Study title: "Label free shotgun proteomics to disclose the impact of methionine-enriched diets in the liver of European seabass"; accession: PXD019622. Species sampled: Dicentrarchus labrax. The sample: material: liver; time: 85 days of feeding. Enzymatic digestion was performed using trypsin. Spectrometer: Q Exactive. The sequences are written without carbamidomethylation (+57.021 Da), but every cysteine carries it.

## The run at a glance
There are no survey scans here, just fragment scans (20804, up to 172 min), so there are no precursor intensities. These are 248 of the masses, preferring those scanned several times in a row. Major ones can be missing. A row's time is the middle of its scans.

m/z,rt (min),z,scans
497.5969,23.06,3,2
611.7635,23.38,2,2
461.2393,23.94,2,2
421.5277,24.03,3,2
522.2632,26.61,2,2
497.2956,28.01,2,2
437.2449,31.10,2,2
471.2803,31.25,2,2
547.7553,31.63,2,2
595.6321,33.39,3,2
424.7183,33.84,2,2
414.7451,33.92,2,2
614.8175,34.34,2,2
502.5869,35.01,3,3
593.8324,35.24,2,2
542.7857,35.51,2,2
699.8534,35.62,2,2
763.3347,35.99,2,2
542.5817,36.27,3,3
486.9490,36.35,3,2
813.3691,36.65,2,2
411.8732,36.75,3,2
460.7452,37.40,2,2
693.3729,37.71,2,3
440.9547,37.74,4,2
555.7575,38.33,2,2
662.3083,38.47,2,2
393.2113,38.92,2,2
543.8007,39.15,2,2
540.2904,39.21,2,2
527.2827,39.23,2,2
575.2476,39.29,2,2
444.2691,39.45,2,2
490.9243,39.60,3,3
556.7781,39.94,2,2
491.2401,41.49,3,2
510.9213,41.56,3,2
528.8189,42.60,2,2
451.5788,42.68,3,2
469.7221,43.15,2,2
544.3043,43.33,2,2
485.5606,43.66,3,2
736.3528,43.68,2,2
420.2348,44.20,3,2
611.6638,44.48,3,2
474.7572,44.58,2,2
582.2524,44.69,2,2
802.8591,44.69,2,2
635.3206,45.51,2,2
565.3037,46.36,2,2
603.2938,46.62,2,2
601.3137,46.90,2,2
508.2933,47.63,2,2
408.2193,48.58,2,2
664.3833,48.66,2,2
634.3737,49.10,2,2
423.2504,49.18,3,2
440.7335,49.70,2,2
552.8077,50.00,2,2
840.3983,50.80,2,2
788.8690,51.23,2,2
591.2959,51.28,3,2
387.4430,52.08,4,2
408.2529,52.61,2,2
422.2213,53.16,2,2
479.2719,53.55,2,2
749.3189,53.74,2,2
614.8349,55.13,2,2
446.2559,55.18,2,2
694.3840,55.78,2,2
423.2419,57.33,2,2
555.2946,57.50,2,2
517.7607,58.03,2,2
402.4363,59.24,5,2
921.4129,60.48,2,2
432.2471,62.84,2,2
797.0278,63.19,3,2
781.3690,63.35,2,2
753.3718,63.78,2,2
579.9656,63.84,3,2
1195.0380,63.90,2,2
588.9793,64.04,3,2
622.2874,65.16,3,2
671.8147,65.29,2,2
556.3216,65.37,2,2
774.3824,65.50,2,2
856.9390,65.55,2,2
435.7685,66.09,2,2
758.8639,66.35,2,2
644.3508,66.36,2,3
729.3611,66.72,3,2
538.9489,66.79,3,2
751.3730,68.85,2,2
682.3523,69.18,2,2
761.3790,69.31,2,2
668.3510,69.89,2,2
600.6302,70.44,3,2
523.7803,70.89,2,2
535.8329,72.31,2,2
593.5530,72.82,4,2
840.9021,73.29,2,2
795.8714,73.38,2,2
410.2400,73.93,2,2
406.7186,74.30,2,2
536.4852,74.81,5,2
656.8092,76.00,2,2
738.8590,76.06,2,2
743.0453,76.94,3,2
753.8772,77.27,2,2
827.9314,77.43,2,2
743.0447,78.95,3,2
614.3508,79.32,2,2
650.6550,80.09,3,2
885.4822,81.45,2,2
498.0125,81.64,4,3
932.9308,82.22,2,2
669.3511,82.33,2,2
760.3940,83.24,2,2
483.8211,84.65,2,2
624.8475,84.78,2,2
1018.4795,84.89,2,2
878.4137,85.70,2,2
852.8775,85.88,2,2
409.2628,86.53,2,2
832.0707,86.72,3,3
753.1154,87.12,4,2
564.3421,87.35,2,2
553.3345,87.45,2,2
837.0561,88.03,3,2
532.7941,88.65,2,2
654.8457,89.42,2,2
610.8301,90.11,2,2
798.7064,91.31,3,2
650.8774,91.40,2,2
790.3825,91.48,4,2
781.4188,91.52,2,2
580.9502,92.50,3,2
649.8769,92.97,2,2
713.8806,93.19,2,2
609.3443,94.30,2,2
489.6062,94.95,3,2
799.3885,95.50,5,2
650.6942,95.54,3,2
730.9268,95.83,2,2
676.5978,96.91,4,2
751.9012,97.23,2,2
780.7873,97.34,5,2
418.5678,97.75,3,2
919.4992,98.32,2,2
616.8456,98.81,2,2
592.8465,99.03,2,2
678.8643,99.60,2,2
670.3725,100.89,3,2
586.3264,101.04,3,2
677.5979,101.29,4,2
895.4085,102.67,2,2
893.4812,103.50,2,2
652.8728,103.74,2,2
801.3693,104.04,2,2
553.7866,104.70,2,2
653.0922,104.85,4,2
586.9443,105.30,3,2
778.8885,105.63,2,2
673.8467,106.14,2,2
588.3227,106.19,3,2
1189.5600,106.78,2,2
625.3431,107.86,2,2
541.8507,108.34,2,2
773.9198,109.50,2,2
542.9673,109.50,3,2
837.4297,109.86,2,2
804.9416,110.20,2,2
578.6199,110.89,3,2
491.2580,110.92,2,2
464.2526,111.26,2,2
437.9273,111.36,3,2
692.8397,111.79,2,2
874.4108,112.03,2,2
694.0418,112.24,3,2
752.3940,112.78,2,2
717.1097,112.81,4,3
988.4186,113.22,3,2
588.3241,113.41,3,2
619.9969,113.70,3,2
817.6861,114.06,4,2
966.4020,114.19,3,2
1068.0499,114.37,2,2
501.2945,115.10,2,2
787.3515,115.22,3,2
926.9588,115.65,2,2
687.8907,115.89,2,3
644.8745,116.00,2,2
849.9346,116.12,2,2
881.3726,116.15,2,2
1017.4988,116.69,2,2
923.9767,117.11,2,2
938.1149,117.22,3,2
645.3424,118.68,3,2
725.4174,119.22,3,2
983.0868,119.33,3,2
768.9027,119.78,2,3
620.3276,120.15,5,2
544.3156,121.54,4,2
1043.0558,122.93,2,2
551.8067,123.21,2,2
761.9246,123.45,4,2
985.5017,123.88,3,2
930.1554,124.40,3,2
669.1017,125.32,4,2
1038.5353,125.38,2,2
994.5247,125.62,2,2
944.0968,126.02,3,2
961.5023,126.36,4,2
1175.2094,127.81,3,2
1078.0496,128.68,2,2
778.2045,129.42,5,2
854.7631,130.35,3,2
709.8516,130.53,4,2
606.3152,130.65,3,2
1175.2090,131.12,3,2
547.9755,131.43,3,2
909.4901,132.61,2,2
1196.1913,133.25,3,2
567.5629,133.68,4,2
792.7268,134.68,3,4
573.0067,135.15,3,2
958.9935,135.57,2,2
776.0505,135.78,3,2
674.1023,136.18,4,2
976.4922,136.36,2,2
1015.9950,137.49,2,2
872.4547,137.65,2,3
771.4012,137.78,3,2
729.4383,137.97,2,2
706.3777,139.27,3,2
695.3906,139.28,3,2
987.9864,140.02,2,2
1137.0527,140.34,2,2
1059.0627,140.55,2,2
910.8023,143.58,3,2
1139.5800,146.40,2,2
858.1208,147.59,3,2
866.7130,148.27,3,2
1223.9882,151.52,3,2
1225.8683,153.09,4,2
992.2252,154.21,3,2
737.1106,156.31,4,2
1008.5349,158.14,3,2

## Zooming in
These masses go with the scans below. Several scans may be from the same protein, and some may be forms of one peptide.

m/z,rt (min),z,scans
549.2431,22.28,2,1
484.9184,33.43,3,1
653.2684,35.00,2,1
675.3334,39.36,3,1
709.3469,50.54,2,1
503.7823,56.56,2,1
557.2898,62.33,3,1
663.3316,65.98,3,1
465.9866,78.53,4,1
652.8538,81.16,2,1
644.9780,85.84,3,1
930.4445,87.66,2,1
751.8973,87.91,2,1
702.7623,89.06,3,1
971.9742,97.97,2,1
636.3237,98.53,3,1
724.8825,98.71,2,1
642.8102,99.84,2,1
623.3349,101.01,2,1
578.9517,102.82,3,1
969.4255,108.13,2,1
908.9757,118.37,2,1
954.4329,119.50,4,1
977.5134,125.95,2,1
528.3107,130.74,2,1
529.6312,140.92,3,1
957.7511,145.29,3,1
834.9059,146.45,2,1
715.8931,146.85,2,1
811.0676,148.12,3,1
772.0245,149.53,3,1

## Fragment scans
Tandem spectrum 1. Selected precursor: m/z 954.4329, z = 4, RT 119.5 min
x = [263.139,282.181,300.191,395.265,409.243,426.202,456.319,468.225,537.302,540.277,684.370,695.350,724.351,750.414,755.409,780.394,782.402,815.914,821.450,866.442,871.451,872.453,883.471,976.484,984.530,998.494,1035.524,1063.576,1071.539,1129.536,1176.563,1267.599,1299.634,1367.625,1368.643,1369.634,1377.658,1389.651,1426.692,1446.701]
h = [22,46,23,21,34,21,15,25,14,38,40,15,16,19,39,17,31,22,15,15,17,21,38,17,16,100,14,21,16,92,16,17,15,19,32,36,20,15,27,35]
Fragment ions: none made
Sequence: not identified

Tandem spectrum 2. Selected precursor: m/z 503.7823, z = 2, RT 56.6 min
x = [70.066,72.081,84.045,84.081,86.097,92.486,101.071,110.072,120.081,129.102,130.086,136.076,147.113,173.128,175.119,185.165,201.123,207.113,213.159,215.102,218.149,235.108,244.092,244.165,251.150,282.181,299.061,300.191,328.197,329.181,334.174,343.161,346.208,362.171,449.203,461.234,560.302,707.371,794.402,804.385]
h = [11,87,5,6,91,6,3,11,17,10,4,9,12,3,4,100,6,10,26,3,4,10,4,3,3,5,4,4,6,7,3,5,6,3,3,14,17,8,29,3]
Fragment ions:
  147.113 y1
  218.149 y2
  346.208 y3
  461.234 y4
  560.302 y5
  707.371 y6
  794.402 y7
  213.159 b2
  300.191 b3
  129.102 y1-H2O
  130.086 y1-NH3
  201.123 y2-NH3
  328.197 y3-H2O
  329.181 y3-NH3
  282.181 b3-H2O
  185.165 a2
  207.113 int SF-CO
  215.102 int VD
  235.108 int SF
  244.092 int DQ
  334.174 int SFV
  343.161 int VDQ
  362.171 int FVD
  449.203 int SFVD
  72.081 imm(V)
  84.045 imm(Q-NH3)
  84.081 imm(K-NH3)
  86.097 imm(L/I)
  101.071 imm(Q)
  120.081 imm(F)
Sequence: VLSFVDQAK
Confidence in the match: 99%
Not ruled out: n/a
From: Aldehyde dehydrogenase 9 family, member A1b (A0A8P4KI66)

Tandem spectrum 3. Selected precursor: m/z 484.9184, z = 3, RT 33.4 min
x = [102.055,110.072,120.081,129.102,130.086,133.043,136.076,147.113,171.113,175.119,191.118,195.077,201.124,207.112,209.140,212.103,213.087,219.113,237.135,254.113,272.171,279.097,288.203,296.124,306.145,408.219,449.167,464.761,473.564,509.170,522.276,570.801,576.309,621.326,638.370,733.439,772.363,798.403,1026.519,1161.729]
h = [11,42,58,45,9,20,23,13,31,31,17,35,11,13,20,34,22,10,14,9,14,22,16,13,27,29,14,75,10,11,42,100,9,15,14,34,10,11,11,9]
Fragment ions:
  175.119 y1
  272.171 y2
  408.219 y6++
  464.761 y7++
  522.276 y8++
  570.801 y9++
  621.326 y10++
  212.103 b2
  638.370 y5-NH3
  798.403 y6-NH3
  1026.519 y8-NH3
  195.077 b2-NH3
  296.124 b3-NH3
  213.087 int PD
  133.043 imm(C(cam))
Sequence: NPTPDLCVQRPR
Confidence in the match: 99%
Not ruled out: n/a
From: L-threonine 3-dehydrogenase, mitochondrial (tdh, A0A8P4K1G0)

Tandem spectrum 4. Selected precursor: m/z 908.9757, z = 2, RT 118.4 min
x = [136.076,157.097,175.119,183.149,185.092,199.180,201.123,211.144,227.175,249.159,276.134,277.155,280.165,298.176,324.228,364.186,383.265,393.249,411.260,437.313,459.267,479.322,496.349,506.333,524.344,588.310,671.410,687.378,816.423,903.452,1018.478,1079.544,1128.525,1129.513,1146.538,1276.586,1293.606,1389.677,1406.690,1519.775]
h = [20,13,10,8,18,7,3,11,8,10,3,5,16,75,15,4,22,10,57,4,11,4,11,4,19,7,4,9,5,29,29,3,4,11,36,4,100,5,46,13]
Fragment ions:
  175.119 y1
  459.267 y4
  588.310 y5
  687.378 y6
  816.423 y7
  903.452 y8
  1018.478 y9
  1146.538 y10
  1293.606 y11
  1406.690 y12
  1519.775 y13
  185.092 b2
  298.176 b3
  411.260 b4
  524.344 b5
  671.410 b6
  1128.525 y10-H2O
  1129.513 y10-NH3
  1276.586 y11-NH3
  280.165 b3-H2O
  393.249 b4-H2O
  506.333 b5-H2O
  157.097 a2
  383.265 a4
  496.349 a5
  183.149 int PL-CO
  199.180 int LL-CO
  211.144 int PL
  227.175 int LL
  276.134 int FQ
  324.228 int PLL
  437.313 int PLLI
Sequence: SPLLIFQDSEVENAVR
Confidence in the match: 99%
Not ruled out: n/a
From: Aldehyde dehydrogenase 9 family, member A1b (A0A8P4KI66)

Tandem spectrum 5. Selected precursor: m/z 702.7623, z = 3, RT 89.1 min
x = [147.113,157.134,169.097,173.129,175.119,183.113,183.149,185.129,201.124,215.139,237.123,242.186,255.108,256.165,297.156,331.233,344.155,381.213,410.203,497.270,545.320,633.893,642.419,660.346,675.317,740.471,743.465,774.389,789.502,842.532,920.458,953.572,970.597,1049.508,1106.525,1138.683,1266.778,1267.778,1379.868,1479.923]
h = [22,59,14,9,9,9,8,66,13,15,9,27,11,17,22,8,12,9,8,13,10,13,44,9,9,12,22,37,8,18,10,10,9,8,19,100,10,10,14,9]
Fragment ions: none made
Sequence: no peptide assigned

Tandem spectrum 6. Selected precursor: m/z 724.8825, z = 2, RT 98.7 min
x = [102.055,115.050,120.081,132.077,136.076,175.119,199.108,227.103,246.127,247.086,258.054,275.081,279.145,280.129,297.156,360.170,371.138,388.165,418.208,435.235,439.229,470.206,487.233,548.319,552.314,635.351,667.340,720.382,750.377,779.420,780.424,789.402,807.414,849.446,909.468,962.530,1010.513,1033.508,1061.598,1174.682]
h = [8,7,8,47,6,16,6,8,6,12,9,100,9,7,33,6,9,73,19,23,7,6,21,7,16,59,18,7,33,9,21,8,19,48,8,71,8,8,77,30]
Fragment ions:
  175.119 y1
  435.235 y3
  548.319 y4
  635.351 y5
  750.377 y6
  849.446 y7
  962.530 y8
  1061.598 y9
  1174.682 y10
  275.081 b2
  388.165 b3
  487.233 b4
  418.208 y3-NH3
  258.054 b2-NH3
  371.138 b3-NH3
  470.206 b4-NH3
  247.086 a2
  360.170 a3
  136.076 imm(Y)
Sequence: NCIVIVDSLPYR
Confidence in the match: 99%
Not ruled out: n/a
From: 40S ribosomal protein S8 (rps8a, A0A8C4IZ22)
Probably co-isolated: RPGVYFSPEETELDLTYR/3 at m/z 724.69, with y3 439.229, y4 552.314, y5 667.340, b6 720.382, y6 780.424, b7 807.414, y7 909.468, y8 1010.513, b9 1033.508

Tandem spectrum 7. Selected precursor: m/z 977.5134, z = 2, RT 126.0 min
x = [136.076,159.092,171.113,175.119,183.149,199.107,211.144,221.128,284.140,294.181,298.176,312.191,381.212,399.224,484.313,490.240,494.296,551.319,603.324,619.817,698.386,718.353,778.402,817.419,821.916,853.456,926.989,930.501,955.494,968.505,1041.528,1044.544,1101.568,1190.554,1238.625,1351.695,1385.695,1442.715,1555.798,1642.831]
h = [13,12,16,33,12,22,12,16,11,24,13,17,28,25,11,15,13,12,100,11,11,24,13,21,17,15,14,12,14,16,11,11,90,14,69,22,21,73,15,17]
Fragment ions:
  175.119 y1
  490.240 y3
  603.324 y4
  718.353 y5
  817.419 y6
  930.501 y7
  1044.544 y8
  1101.568 y9
  1238.625 y10
  619.817 y10++
  1385.695 y11
  1442.715 y12
  1555.798 y13
  778.402 y13++
  1642.831 y14
  821.916 y14++
  926.989 y16++
  199.107 b2
  312.191 b3
  399.224 b4
  853.456 b8
  1351.695 b13
  294.181 b3-H2O
  381.212 b4-H2O
  494.296 b5-H2O
  551.319 b6-H2O
  698.386 b7-H2O
  171.113 a2
  968.505 prec-H2O++
  183.149 int PL-CO
  211.144 int PL
  298.176 int PLS
  159.092 imm(W)
Sequence: TPLSLGFHGNIVDLWER
Confidence in the match: 99%
Not ruled out: n/a
From: Urocanate hydratase (A0A8C4FDF0)

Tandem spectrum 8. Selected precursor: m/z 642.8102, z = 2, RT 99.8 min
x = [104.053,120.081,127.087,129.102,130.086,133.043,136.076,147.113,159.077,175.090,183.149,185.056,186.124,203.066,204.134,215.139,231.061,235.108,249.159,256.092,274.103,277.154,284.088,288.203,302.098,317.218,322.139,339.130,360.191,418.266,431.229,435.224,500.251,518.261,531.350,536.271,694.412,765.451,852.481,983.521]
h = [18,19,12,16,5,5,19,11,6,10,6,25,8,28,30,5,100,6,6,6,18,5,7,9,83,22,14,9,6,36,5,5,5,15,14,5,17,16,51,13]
Fragment ions:
  147.113 y1
  204.134 y2
  317.218 y3
  418.266 y4
  531.350 y5
  694.412 y6
  765.451 y7
  852.481 y8
  983.521 y9
  231.061 b2
  302.098 b3
  129.102 y1-H2O
  130.086 y1-NH3
  186.124 y2-H2O
  284.088 b3-H2O
  203.066 a2
  274.103 a3
  159.077 int SA
  215.139 int IT
  235.108 int AY
  249.159 int YI-CO
  277.154 int YI
  322.139 int SAY
  435.224 int SAYI
  104.053 imm(M)
  136.076 imm(Y)
Sequence: DDAMSAYITLGK
Confidence in the match: 99%
Not ruled out: n/a
From: Acyl-CoA binding domain containing 7 (A0A8C4I8X7)

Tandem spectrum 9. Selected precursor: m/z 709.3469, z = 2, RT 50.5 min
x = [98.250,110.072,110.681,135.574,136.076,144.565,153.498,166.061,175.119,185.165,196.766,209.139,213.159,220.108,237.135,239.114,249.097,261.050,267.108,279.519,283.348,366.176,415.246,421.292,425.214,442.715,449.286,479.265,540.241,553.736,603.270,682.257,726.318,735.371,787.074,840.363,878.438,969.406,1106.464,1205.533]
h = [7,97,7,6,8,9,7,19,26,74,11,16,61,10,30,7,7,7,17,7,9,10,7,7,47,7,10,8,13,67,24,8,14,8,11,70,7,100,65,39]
Fragment ions:
  175.119 y1
  425.214 y3
  540.241 y4
  726.318 y5
  840.363 y6
  969.406 y7
  1106.464 y8
  553.736 y8++
  1205.533 y9
  603.270 y9++
  213.159 b2
  449.286 b4
  185.165 a2
  421.292 a4
  209.139 int VH-CO
  237.135 int VH
  239.114 int HE-CO
  249.097 int HE-H2O
  267.108 int HE
  366.176 int VHE
  110.072 imm(H)
  136.076 imm(Y)
Sequence: IVVHENWDSYR
Confidence in the match: 99%
Not ruled out: n/a
From: pancreatic elastase II (A0A8C4GJ09)

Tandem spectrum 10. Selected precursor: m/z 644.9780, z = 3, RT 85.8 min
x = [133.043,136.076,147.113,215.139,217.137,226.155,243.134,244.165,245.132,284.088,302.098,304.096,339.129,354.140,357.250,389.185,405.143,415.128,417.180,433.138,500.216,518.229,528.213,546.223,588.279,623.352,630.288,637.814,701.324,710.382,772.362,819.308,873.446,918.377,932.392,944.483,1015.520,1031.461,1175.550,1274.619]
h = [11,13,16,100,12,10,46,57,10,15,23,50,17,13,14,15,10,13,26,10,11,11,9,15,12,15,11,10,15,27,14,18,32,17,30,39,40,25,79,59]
Fragment ions:
  147.113 y1
  244.165 y2
  357.250 y3
  623.352 y5
  710.382 y6
  873.446 y7
  944.483 y8
  1015.520 y9
  1175.550 y10
  588.279 y10++
  1274.619 y11
  637.814 y11++
  243.134 b2
  546.223 b5
  226.155 y2-H2O
  528.213 b5-H2O
  215.139 a2
  518.229 a5
  217.137 int MI-CO
  245.132 int MI
  284.088 int EGD-H2O
  302.098 int EGD
  304.096 int GDM
  354.140 int SHE
  417.180 int GDMI
  433.138 int EGDM
  133.043 imm(C(cam))
  136.076 imm(Y)
Sequence: IEGDMIVCAAYSHELPK
Confidence in the match: 99%
Not ruled out: n/a
From: Large ribosomal subunit protein uL18 (LOC127350220, A0A8C4EIU4)

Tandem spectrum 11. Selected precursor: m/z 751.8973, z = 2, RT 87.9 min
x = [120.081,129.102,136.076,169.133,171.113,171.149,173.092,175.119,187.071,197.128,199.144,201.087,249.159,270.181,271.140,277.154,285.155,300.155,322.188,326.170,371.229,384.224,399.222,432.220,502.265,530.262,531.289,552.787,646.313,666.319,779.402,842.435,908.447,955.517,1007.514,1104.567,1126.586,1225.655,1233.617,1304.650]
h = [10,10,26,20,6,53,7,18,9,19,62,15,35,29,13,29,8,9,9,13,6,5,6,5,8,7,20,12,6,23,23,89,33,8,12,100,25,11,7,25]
Fragment ions:
  175.119 y1
  322.188 y2
  666.319 y5
  779.402 y6
  908.447 y7
  1007.514 y8
  1104.567 y9
  552.787 y9++
  1233.617 y10
  1304.650 y11
  199.144 b2
  270.181 b3
  399.222 b4
  171.149 a2
  371.229 a4
  169.133 int PV-CO
  171.113 int VA
  173.092 int AE-CO
  197.128 int PV
  201.087 int AE
  300.155 int VAE
  326.170 int EPV
  120.081 imm(F)
Sequence: VVAEPVELSQEFR
Confidence in the match: 99%
Not ruled out: n/a
From: NADH dehydrogenase [ubiquinone] iron-sulfur protein 3, mitochondrial (A0A8P4GGV7)

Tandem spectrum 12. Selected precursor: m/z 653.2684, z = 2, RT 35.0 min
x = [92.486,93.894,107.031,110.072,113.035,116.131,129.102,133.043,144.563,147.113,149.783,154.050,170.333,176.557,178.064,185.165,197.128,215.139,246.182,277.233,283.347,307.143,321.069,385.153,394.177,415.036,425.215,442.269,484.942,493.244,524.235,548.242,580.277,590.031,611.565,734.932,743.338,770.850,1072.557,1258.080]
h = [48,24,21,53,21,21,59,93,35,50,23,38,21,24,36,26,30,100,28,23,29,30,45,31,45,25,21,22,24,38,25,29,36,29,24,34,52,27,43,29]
Fragment ions:
  147.113 y1
  307.143 y2
  394.177 y3
  493.244 y4
  580.277 y5
  743.338 y6
  129.102 y1-H2O
  385.153 b3-H2O
  215.139 a2
  133.043 imm(C(cam))
Sequence: EICCYSVSCK
Confidence in the match: 99%
Not ruled out: n/a
From: ADP-ribosylation factor-like protein 8B (ARL8B, E6ZFP0)

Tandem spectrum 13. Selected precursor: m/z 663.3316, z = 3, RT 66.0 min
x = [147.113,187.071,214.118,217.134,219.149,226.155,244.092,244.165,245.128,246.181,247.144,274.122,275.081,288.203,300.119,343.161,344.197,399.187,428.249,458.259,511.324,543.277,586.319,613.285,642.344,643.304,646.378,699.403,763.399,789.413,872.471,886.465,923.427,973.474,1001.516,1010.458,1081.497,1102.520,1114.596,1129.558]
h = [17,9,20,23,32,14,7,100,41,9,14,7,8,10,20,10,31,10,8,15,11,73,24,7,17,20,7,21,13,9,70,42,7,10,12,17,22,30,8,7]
Fragment ions:
  147.113 y1
  244.165 y2
  543.277 y5
  642.344 y6
  789.413 y7
  886.465 y8
  1129.558 y11
  586.319 b6
  699.403 b7
  973.474 b10
  1102.520 b11
  226.155 y2-H2O
  187.071 int EG
  217.134 int PF-CO
  219.149 int FV-CO
  244.092 int GGE
  245.128 int PF
  247.144 int FV
  274.122 int LC
  275.081 int CGG
  300.119 int PSD
  344.197 int PFV
  399.187 int VPSD
  643.304 int PFVPSD
Sequence: KEGATVLCGGEPFVPSDPK
Confidence in the match: 99%
Not ruled out: n/a
From: Aldehyde dehydrogenase 9 family, member A1b (A0A8P4KI66)

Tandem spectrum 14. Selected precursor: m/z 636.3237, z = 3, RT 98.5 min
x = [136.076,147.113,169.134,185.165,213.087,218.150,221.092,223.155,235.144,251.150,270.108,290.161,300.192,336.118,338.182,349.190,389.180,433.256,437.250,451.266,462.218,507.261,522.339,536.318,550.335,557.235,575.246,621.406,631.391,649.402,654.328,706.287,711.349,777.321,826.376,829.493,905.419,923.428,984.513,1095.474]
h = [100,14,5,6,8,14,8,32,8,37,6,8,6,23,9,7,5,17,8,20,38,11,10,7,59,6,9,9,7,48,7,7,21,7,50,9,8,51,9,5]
Fragment ions: none made
Sequence: no confident match

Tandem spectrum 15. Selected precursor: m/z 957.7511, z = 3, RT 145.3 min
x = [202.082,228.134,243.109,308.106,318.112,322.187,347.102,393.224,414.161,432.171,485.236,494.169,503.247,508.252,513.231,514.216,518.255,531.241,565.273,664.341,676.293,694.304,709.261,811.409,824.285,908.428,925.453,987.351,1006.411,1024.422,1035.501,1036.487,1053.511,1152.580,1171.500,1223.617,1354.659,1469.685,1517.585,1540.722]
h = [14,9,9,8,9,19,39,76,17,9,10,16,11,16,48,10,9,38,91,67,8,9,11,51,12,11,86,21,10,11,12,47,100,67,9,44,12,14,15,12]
Fragment ions:
  322.187 y2
  393.224 y3
  508.252 y4
  565.273 y5
  664.341 y6
  811.409 y7
  925.453 y8
  1053.511 y9
  1152.580 y10
  1223.617 y11
  1354.659 y12
  1469.685 y13
  1540.722 y14
  432.171 b4
  531.241 b5
  694.304 b6
  1024.422 b10
  1171.500 b11
  1517.585 b14
  908.428 y8-NH3
  1035.501 y9-H2O
  1036.487 y9-NH3
  518.255 y9-H2O++
  414.161 b4-H2O
  513.231 b5-H2O
  514.216 b5-NH3
  676.293 b6-H2O
  1006.411 b10-H2O
  503.247 a5
  202.082 int SN
  228.134 int VQ
  243.109 int QN
  308.106 int FC
  318.112 int ADM
  347.102 int CAD
  494.169 int FCAD
Sequence: ETSNVYDGSAFCADMAVQNFVGDAFR
Confidence in the match: 99%
Not ruled out: n/a
From: Urocanate hydratase (A0A8C4FDF0)

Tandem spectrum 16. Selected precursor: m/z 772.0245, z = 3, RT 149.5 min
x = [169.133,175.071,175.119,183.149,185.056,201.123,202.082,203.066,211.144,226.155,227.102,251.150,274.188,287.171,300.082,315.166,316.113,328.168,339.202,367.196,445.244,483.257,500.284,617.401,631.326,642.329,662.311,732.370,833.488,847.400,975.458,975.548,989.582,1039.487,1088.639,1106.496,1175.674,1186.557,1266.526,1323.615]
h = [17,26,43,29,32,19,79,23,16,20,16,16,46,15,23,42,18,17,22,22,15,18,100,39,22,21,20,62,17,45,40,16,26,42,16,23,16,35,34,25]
Fragment ions:
  175.119 y1
  274.188 y2
  500.284 y4
  631.326 y5
  732.370 y6
  847.400 y7
  975.458 y8
  1106.496 y9
  1266.526 y10
  202.082 b2
  315.166 b3
  483.257 y4-NH3
  185.056 b2-NH3
  642.329 b6-H2O
  287.171 a3
  227.102 int PE
Sequence: SNIMTLLFQCMQDTMPEVR
Confidence in the match: 99%
Not ruled out: n/a
From: Importin N-terminal domain-containing protein (A0A8P4KL75)

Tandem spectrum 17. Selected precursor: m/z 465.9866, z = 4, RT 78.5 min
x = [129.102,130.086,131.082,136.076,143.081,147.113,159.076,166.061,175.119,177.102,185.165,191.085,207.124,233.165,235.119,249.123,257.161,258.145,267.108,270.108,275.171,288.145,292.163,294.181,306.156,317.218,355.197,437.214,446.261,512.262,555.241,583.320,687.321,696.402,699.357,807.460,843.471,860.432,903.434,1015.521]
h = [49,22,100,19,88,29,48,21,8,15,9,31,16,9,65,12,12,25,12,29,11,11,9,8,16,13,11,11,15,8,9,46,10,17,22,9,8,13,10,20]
Fragment ions:
  147.113 y1
  317.218 y3
  446.261 y4
  583.320 y5
  292.163 y5++
  696.402 y6
  843.471 y7
  1015.521 y9
  699.357 y13++
  512.262 y14+++
  159.076 b2
  903.434 b10
  129.102 y1-H2O
  130.086 y1-NH3
  131.082 a2
  143.081 int AA
  207.124 int PH-CO
  235.119 int PH
  267.108 int HE
  270.108 int PGD
  306.156 int APH
  437.214 int IHEG
  555.241 int PGDIGD
Sequence: SAAPHPGDIGDFIHEGLK
Confidence in the match: 99%
Not ruled out: n/a
From: Cadherin 2, type 1, N-cadherin (neuronal) (LOC127350795, A0A8C4F3W2)

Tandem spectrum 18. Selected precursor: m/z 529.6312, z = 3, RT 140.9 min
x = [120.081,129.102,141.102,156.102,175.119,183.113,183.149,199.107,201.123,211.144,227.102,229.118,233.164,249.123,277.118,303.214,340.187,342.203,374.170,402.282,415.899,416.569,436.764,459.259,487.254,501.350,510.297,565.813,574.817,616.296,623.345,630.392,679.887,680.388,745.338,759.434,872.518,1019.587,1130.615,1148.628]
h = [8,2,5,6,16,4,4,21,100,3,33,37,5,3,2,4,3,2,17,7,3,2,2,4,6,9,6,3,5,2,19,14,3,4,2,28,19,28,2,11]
Fragment ions:
  175.119 y1
  303.214 y2
  402.282 y3
  501.350 y4
  630.392 y5
  759.434 y6
  872.518 y7
  436.764 y7++
  1019.587 y8
  510.297 y8++
  1148.628 y9
  574.817 y9++
  623.345 y10++
  415.899 y10+++
  679.887 y11++
  229.118 b2
  342.203 b3
  1130.615 y9-H2O
  565.813 y9-H2O++
  201.123 a2
  183.149 int LP-CO
  199.107 int PE-CO
  211.144 int LP
  227.102 int PE
  249.123 int EF-CO
  277.118 int EF
  340.187 int LPE
  374.170 int PEF
  487.254 int LPEF
  616.296 int PEFLE
  745.338 int PEFLEE
  120.081 imm(F)
  680.388 y11++ iso1
Sequence: DILPEFLEEVVKR
Confidence in the match: 99%
Not ruled out: n/a
From: Aldehyde dehydrogenase 9 family, member A1b (A0A8P4KI66)

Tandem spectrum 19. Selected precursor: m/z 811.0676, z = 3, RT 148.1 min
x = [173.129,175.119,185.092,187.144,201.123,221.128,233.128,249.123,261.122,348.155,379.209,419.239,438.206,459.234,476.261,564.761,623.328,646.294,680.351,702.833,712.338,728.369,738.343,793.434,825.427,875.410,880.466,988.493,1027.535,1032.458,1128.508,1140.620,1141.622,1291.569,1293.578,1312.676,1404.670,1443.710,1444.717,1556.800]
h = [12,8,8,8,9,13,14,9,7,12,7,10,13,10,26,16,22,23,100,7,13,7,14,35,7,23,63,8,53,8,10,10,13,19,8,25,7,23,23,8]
Fragment ions:
  175.119 y1
  419.239 y3
  476.261 y4
  623.328 y5
  680.351 y6
  793.434 y7
  880.466 y8
  1027.535 y9
  1140.620 y10
  1312.676 y12
  1443.710 y13
  1556.800 y14
  261.122 b2
  348.155 b3
  738.343 b6
  875.410 b7
  438.206 b7++
  988.493 b8
  1291.569 b11
  646.294 b11++
  1404.670 b12
  702.833 b12++
  459.234 y4-NH3
  233.128 a2
  173.129 int SL-CO
  185.092 int PS
  201.123 int SL
  379.209 int QHI
  712.338 int PSYVQH
  1141.622 y10 iso1
  1444.717 y13 iso1
Sequence: YPSYVQHIMGDIFSLGFGPFR
Confidence in the match: 99%
Not ruled out: n/a
From: Urocanate hydratase (A0A8C4FDF0)

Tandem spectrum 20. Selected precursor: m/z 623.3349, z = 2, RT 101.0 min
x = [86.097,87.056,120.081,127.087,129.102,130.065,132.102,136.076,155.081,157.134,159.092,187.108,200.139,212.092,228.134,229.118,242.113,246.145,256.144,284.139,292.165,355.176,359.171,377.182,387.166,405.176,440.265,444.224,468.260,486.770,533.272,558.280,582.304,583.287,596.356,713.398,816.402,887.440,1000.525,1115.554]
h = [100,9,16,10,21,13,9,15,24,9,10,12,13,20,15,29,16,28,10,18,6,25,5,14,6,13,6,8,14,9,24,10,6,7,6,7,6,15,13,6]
Fragment ions:
  132.102 y1
  246.145 y2
  713.398 y6
  155.081 b2
  242.113 b3
  405.176 b4
  533.272 b5
  816.402 b7
  887.440 b8
  444.224 b8++
  1000.525 b9
  228.134 y2-H2O
  229.118 y2-NH3
  387.166 b4-H2O
  127.087 a2
  377.182 a4
  256.144 int PW-CO
  284.139 int PW
  292.165 int YK
  355.176 int PWA
  468.260 int PWAL
  582.304 int PWALN
  86.097 imm(L/I)
  87.056 imm(N)
  136.076 imm(Y)
  159.092 imm(W)
Sequence: PGSYKPWALNI
Confidence in the match: 99%
Not ruled out: n/a
From: Xanthine dehydrogenase/oxidase (A0A8C4IQP1)

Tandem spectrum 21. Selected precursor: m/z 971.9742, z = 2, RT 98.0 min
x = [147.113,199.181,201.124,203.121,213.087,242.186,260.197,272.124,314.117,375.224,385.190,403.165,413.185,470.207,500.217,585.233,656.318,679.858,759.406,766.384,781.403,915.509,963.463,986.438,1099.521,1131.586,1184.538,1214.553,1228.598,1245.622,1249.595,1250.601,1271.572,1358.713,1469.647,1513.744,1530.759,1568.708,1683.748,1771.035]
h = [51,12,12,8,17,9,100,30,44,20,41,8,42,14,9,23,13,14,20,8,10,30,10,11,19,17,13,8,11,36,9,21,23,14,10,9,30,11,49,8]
Fragment ions:
  147.113 y1
  260.197 y2
  375.224 y3
  759.406 y7
  915.509 y8
  1131.586 y10
  1245.622 y11
  1358.713 y12
  679.858 y12++
  1530.759 y14
  314.117 b3
  413.185 b4
  470.207 b5
  585.233 b6
  1184.538 b11
  1469.647 b14
  1568.708 b15
  1683.748 b16
  242.186 y2-H2O
  1228.598 y11-NH3
  1513.744 y14-NH3
  385.190 a4
  963.463 prec-NH3++
  272.124 int VGD
  403.165 int MVGD
  500.217 int PGMVD
Sequence: (pyro)-QAMVGDINTDRPGMVDLK
Confidence in the match: 99%
Not ruled out: n/a
From: Acyl-CoA binding domain containing 7 (A0A8C4I8X7)

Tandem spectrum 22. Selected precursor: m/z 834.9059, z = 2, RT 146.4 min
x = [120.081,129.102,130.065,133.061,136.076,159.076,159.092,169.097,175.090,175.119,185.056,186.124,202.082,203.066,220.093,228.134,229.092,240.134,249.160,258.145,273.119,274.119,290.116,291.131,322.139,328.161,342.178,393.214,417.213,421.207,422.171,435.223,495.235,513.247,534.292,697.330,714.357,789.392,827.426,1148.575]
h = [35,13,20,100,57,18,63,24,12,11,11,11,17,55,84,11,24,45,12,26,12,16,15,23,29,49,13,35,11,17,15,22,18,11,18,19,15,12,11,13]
Fragment ions:
  133.061 y1
  220.093 y2
  291.131 y3
  422.171 y4
  258.145 b3
  421.207 b4
  534.292 b5
  1148.575 b10
  202.082 y2-H2O
  203.066 y2-NH3
  273.119 y3-H2O
  169.097 b2-H2O
  240.134 b3-H2O
  789.392 b7-H2O
  393.214 a4
  159.076 int SA
  228.134 int IN
  229.092 int NN
  274.119 int SW
  290.116 int MAS
  322.139 int SAY
  328.161 int NNV
  342.178 int INN
  435.223 int SAYI
  136.076 imm(Y)
  159.092 imm(W)
Sequence: VSAYISWINNVMASN
Confidence in the match: 99%
Not ruled out: n/a
From: pancreatic elastase II (A0A8C4GJ09)

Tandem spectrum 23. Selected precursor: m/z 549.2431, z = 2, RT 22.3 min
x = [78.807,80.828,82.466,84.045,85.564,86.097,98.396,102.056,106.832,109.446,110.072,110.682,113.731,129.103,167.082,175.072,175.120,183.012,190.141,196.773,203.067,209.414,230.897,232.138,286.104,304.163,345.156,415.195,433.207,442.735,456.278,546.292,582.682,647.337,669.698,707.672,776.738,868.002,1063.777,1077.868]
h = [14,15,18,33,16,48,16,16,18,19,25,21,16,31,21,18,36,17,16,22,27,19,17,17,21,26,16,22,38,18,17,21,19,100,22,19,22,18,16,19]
Fragment ions:
  175.120 y1
  304.163 y2
  433.207 y3
  546.292 y4
  647.337 y5
  203.067 b2
  415.195 y3-H2O
  286.104 b3-H2O
  175.072 a2
  84.045 imm(E-H2O)
  86.097 imm(L/I)
  102.056 imm(E)
Sequence: SDTM(ox)TIEER
Confidence in the match: 99%
Not ruled out: n/a
From: Neuronal-specific septin-3 (A0A8P4KMV9)

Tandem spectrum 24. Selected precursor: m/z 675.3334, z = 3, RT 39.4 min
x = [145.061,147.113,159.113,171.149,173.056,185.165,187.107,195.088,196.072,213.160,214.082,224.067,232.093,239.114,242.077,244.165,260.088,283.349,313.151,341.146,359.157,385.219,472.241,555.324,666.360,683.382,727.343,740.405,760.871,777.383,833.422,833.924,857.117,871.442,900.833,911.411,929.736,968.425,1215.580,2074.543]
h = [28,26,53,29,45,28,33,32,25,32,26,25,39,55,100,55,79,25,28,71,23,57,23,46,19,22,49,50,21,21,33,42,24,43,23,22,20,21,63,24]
Fragment ions:
  147.113 y1
  385.219 y3
  555.324 y5
  683.382 y6
  740.405 y7
  871.442 y8
  1215.580 y12
  727.343 y14++
  833.422 y16++
  173.056 b2
  260.088 b3
  359.157 b4
  472.241 b5
  666.360 y6-NH3
  242.077 b3-H2O
  341.146 b4-H2O
  145.061 a2
  232.093 a3
  159.113 int SV-CO
  185.165 int VL-CO
  187.107 int SV
  195.088 int HG
  213.160 int VL
  239.114 int TH
  833.924 y16++ iso1
Sequence: DGSVLVTHGGTEMGQGIHTK
Confidence in the match: 99%
Not ruled out: n/a
From: Xanthine dehydrogenase/oxidase (A0A8C4IQP1)

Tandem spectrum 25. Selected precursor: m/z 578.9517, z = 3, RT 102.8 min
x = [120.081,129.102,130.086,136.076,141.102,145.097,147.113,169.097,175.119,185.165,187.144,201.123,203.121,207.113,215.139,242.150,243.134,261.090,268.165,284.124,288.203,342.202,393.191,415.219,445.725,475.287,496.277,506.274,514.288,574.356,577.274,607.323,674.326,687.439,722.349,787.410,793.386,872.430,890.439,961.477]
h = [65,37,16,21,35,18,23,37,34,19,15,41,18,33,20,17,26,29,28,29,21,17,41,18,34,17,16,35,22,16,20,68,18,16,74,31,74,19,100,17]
Fragment ions:
  175.119 y1
  393.191 y3
  506.274 y4
  607.323 y5
  722.349 y6
  793.386 y7
  890.439 y8
  445.725 y8++
  961.477 y9
  415.219 b4
  514.288 b5
  872.430 y8-H2O
  268.165 b3-H2O
  496.277 b5-H2O
  145.097 a2
  141.102 int AP-CO
  169.097 int AP
  187.144 int TL-CO
  201.123 int LS
  215.139 int TL
  243.134 int LE
  261.090 int ME
  284.124 int PAD
  342.202 int LEV
Sequence: ATLEVMEAPADTLSMR
Confidence in the match: 99%
Not ruled out: n/a
From: L-threonine 3-dehydrogenase, mitochondrial (tdh, A0A8P4K1G0)

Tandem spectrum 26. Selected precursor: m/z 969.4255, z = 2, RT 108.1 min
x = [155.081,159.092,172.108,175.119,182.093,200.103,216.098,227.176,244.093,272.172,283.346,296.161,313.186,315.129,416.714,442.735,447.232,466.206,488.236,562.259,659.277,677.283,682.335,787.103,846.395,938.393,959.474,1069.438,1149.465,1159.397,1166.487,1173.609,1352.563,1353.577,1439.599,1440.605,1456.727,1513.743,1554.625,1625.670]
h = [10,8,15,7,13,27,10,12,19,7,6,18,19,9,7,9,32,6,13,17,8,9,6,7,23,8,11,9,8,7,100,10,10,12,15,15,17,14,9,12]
Fragment ions:
  175.119 y1
  447.232 y4
  562.259 y5
  677.283 y6
  938.393 y8
  1069.438 y9
  1166.487 y10
  1352.563 y11
  1439.599 y12
  1554.625 y13
  1625.670 y14
  200.103 b2
  313.186 b3
  659.277 y6-H2O
  1149.465 y10-NH3
  182.093 b2-H2O
  296.161 b3-NH3
  172.108 a2
  159.092 imm(W)
  1353.577 y11 iso1
  1440.605 y12 iso1
Sequence: QAIADSWPMNFDDSNAR
Confidence in the match: 99%
Not ruled out: n/a
From: L-threonine 3-dehydrogenase, mitochondrial (tdh, A0A8P4K1G0)

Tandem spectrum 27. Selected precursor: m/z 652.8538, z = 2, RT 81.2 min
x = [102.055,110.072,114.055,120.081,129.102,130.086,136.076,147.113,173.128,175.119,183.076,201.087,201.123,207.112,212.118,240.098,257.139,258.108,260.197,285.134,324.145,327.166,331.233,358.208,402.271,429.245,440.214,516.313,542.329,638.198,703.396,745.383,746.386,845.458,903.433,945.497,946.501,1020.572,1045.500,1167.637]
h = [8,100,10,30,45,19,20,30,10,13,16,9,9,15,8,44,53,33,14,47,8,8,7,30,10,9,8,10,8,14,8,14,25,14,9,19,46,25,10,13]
Fragment ions:
  147.113 y1
  260.197 y2
  331.233 y3
  402.271 y4
  703.396 y7
  1020.572 y10
  1167.637 y11
  285.134 b2
  903.433 b8
  1045.500 b10
  129.102 y1-H2O
  130.086 y1-NH3
  324.145 b3-H2O
  257.139 a2
  183.076 int AE-H2O
  201.087 int AE
  102.055 imm(E)
  110.072 imm(H)
  120.081 imm(F)
Sequence: HFGFLTAEAALK
Confidence in the match: 99%
Not ruled out: n/a
From: Carbohydrate kinase PfkB domain-containing protein (khk, A0A8P4FYJ3)

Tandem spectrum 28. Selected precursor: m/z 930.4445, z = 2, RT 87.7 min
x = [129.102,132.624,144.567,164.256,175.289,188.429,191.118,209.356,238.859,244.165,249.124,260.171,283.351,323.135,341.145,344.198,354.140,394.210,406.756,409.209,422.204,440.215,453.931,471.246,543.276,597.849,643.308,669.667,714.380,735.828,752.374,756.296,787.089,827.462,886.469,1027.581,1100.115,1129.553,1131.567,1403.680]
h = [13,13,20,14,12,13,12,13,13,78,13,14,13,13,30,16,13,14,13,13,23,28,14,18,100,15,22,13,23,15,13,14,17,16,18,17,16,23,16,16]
Relative to scan 13, this peptide measures about 128.10 Da lighter. Shared peaks include scan 13's y2, y5, y8 and y11.
Fragment ions:
  244.165 y2
  543.276 y5
  886.469 y8
  1129.553 y11
  129.102 y1-H2O
  341.145 b4-H2O
  440.215 b5-H2O
  344.198 int PFV
  643.308 int PFVPSD
Sequence: EGATVLCGGEPFVPSDPK
Confidence in the match: 60%
Not ruled out: another sequence or form (prob. 40%)
From: Aldehyde dehydrogenase 9 family, member A1b (A0A8P4KI66), if the peptide is right

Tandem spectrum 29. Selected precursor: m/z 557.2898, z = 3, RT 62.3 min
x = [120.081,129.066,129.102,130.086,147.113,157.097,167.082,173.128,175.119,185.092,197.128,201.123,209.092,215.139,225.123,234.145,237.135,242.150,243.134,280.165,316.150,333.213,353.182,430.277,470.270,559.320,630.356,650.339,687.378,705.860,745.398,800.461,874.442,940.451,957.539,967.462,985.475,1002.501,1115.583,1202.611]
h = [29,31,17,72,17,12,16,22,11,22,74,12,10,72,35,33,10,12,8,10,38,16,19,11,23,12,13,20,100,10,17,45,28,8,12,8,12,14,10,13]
Fragment ions:
  147.113 y1
  234.145 y2
  333.213 y3
  470.270 y4
  745.398 y6
  874.442 y7
  1002.501 y8
  1115.583 y9
  1202.611 y10
  650.339 y11++
  243.134 b2
  129.102 y1-H2O
  130.086 y1-NH3
  985.475 y8-NH3
  705.860 y12-NH3++
  225.123 b2-H2O
  353.182 b3-H2O
  215.139 a2
  157.097 int PS-CO
  167.082 int PS-H2O
  173.128 int SL-CO
  185.092 int PS
  201.123 int SL
  237.135 int HV
  242.150 int IQ
  120.081 imm(F)
Sequence: EIQPSLQEFQHVSK
Confidence in the match: 99%
Not ruled out: n/a
From: Xanthine dehydrogenase/oxidase (A0A8C4IQP1)

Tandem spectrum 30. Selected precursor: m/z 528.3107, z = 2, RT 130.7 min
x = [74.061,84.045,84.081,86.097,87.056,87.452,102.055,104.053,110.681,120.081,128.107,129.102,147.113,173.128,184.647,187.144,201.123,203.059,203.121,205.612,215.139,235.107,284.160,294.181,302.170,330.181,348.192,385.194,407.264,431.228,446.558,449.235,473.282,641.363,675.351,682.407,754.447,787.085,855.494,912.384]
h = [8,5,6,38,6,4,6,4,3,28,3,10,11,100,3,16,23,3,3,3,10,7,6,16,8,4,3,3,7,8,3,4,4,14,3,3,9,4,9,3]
Fragment ions:
  147.113 y1
  294.181 y2
  407.264 y3
  641.363 y5
  754.447 y6
  855.494 y7
  201.123 b2
  302.170 b3
  129.102 y1-H2O
  284.160 b3-H2O
  173.128 a2
  187.144 int LT-CO
  215.139 int LT
  235.107 int SF
  330.181 int LSF-H2O
  348.192 int LSF
  74.061 imm(T)
  84.081 imm(K-NH3)
  86.097 imm(L/I)
  120.081 imm(F)
Sequence: SLTLSFLFK
Confidence in the match: 99%
Not ruled out: n/a
From: Xanthine dehydrogenase/oxidase (A0A8C4IQP1)

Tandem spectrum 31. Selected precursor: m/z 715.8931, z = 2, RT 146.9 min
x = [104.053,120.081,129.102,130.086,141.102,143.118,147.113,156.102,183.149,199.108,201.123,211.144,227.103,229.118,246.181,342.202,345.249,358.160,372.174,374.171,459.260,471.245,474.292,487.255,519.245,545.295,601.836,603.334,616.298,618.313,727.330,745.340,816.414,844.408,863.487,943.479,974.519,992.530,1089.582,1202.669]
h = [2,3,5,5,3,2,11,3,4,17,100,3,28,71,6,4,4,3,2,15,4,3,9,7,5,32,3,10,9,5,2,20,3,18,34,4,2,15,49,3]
Against scan 18, this peptide measures about 156.10 Da lighter. The peaks in common include that scan's b2 and b3. Moved by the same mass: scan 18's y2 to 147.113 (y1 here), y3 to 246.181 (y2 here), y4 to 345.249 (y3 here), y5 to 474.292 (y4 here), y6 to 603.334 (y5 here).
Fragment ions:
  147.113 y1
  246.181 y2
  345.249 y3
  474.292 y4
  603.334 y5
  863.487 y7
  992.530 y8
  1089.582 y9
  545.295 y9++
  1202.669 y10
  601.836 y10++
  229.118 b2
  342.202 b3
  129.102 y1-H2O
  130.086 y1-NH3
  974.519 y8-H2O
  201.123 a2
  183.149 int LP-CO
  199.108 int PE-CO
  211.144 int LP
  227.103 int PE
  358.160 int EEV
  372.174 int LEE
  374.171 int PEF
  471.245 int LEEV
  487.255 int LPEF
  519.245 int EFLE
  616.298 int PEFLE
  745.340 int PEFLEE
  120.081 imm(F)
Sequence: DILPEFLEEVVK
Confidence in the match: 99%
Not ruled out: n/a
From: Aldehyde dehydrogenase 9 family, member A1b (A0A8P4KI66)

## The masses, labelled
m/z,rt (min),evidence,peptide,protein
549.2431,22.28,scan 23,SDTM(ox)TIEER,Neuronal-specific septin-3 (A0A8P4KMV9)
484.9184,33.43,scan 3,NPTPDLCVQRPR,tdh
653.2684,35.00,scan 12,EICCYSVSCK,ARL8B
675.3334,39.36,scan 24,DGSVLVTHGGTEMGQGIHTK,Xanthine dehydrogenase/oxidase (A0A8C4IQP1)
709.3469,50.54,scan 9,IVVHENWDSYR,pancreatic elastase II (A0A8C4GJ09)
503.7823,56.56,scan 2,VLSFVDQAK,"Aldehyde dehydrogenase 9 family, member A1b (A0A8P4KI66)"
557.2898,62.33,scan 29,EIQPSLQEFQHVSK,Xanthine dehydrogenase/oxidase (A0A8C4IQP1)
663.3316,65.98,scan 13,KEGATVLCGGEPFVPSDPK,"Aldehyde dehydrogenase 9 family, member A1b (A0A8P4KI66)"
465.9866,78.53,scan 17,SAAPHPGDIGDFIHEGLK,"Cadherin 2, type 1, N-cadherin (neuronal) (A0A8C4F3W2)"
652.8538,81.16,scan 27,HFGFLTAEAALK,khk
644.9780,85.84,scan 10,IEGDMIVCAAYSHELPK,Large ribosomal subunit protein uL18 (A0A8C4EIU4)
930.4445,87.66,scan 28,EGATVLCGGEPFVPSDPK (uncertain),"Aldehyde dehydrogenase 9 family, member A1b (A0A8P4KI66), if the peptide is right"
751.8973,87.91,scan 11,VVAEPVELSQEFR,"NADH dehydrogenase [ubiquinone] iron-sulfur protein 3, mitochondrial (A0A8P4GGV7)"
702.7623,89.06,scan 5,unassigned,-
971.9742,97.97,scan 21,(pyro)-QAMVGDINTDRPGMVDLK,Acyl-CoA binding domain containing 7 (A0A8C4I8X7)
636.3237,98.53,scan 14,unassigned,-
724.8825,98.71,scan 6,NCIVIVDSLPYR,rps8a
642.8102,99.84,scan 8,DDAMSAYITLGK,Acyl-CoA binding domain containing 7 (A0A8C4I8X7)
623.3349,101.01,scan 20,PGSYKPWALNI,Xanthine dehydrogenase/oxidase (A0A8C4IQP1)
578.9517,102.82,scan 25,ATLEVMEAPADTLSMR,tdh
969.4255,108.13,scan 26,QAIADSWPMNFDDSNAR,tdh
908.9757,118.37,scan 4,SPLLIFQDSEVENAVR,"Aldehyde dehydrogenase 9 family, member A1b (A0A8P4KI66)"
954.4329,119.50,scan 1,unassigned,-
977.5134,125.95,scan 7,TPLSLGFHGNIVDLWER,Urocanate hydratase (A0A8C4FDF0)
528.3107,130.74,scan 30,SLTLSFLFK,Xanthine dehydrogenase/oxidase (A0A8C4IQP1)
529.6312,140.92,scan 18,DILPEFLEEVVKR,"Aldehyde dehydrogenase 9 family, member A1b (A0A8P4KI66)"
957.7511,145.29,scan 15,ETSNVYDGSAFCADMAVQNFVGDAFR,Urocanate hydratase (A0A8C4FDF0)
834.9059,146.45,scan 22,VSAYISWINNVMASN,pancreatic elastase II (A0A8C4GJ09)
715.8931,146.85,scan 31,DILPEFLEEVVK,"Aldehyde dehydrogenase 9 family, member A1b (A0A8P4KI66)"
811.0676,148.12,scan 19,YPSYVQHIMGDIFSLGFGPFR,Urocanate hydratase (A0A8C4FDF0)
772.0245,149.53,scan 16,SNIMTLLFQCMQDTMPEVR,Importin N-terminal domain-containing protein (A0A8P4KL75)

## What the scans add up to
- Scans 2, 4, 13, 18 and 31: 5 peptides of Aldehyde dehydrogenase 9 family, member A1b (A0A8P4KI66). These scans cover residues 311-326, 351-363 and 391-418 of its 546 residues. Scan 28 may belong here too.
- Scans 3, 25 and 26: 3 peptides of L-threonine 3-dehydrogenase, mitochondrial (tdh, A0A8P4K1G0). These scans cover residues 182-193, 275-290 and 326-342 of its 377 residues.
- Scans 7, 15 and 19: 3 peptides of Urocanate hydratase (A0A8C4FDF0). These scans cover residues 440-456, 562-582 and 688-713 of its 807 residues.
- Scans 8 and 21: 2 peptides of Acyl-CoA binding domain containing 7 (A0A8C4I8X7). These scans cover residues 37-54 and 71-82 of its 90 residues.
- Scans 9 and 22: 2 peptides of pancreatic elastase II (A0A8C4GJ09). These scans cover residues 182-192 and 330-344 of its 344 residues.
- Scans 20, 24, 29 and 30: 4 peptides of Xanthine dehydrogenase/oxidase (A0A8C4IQP1). These scans cover residues 516-524, 560-573, 1036-1055 and 1329-1339 of its 1339 residues.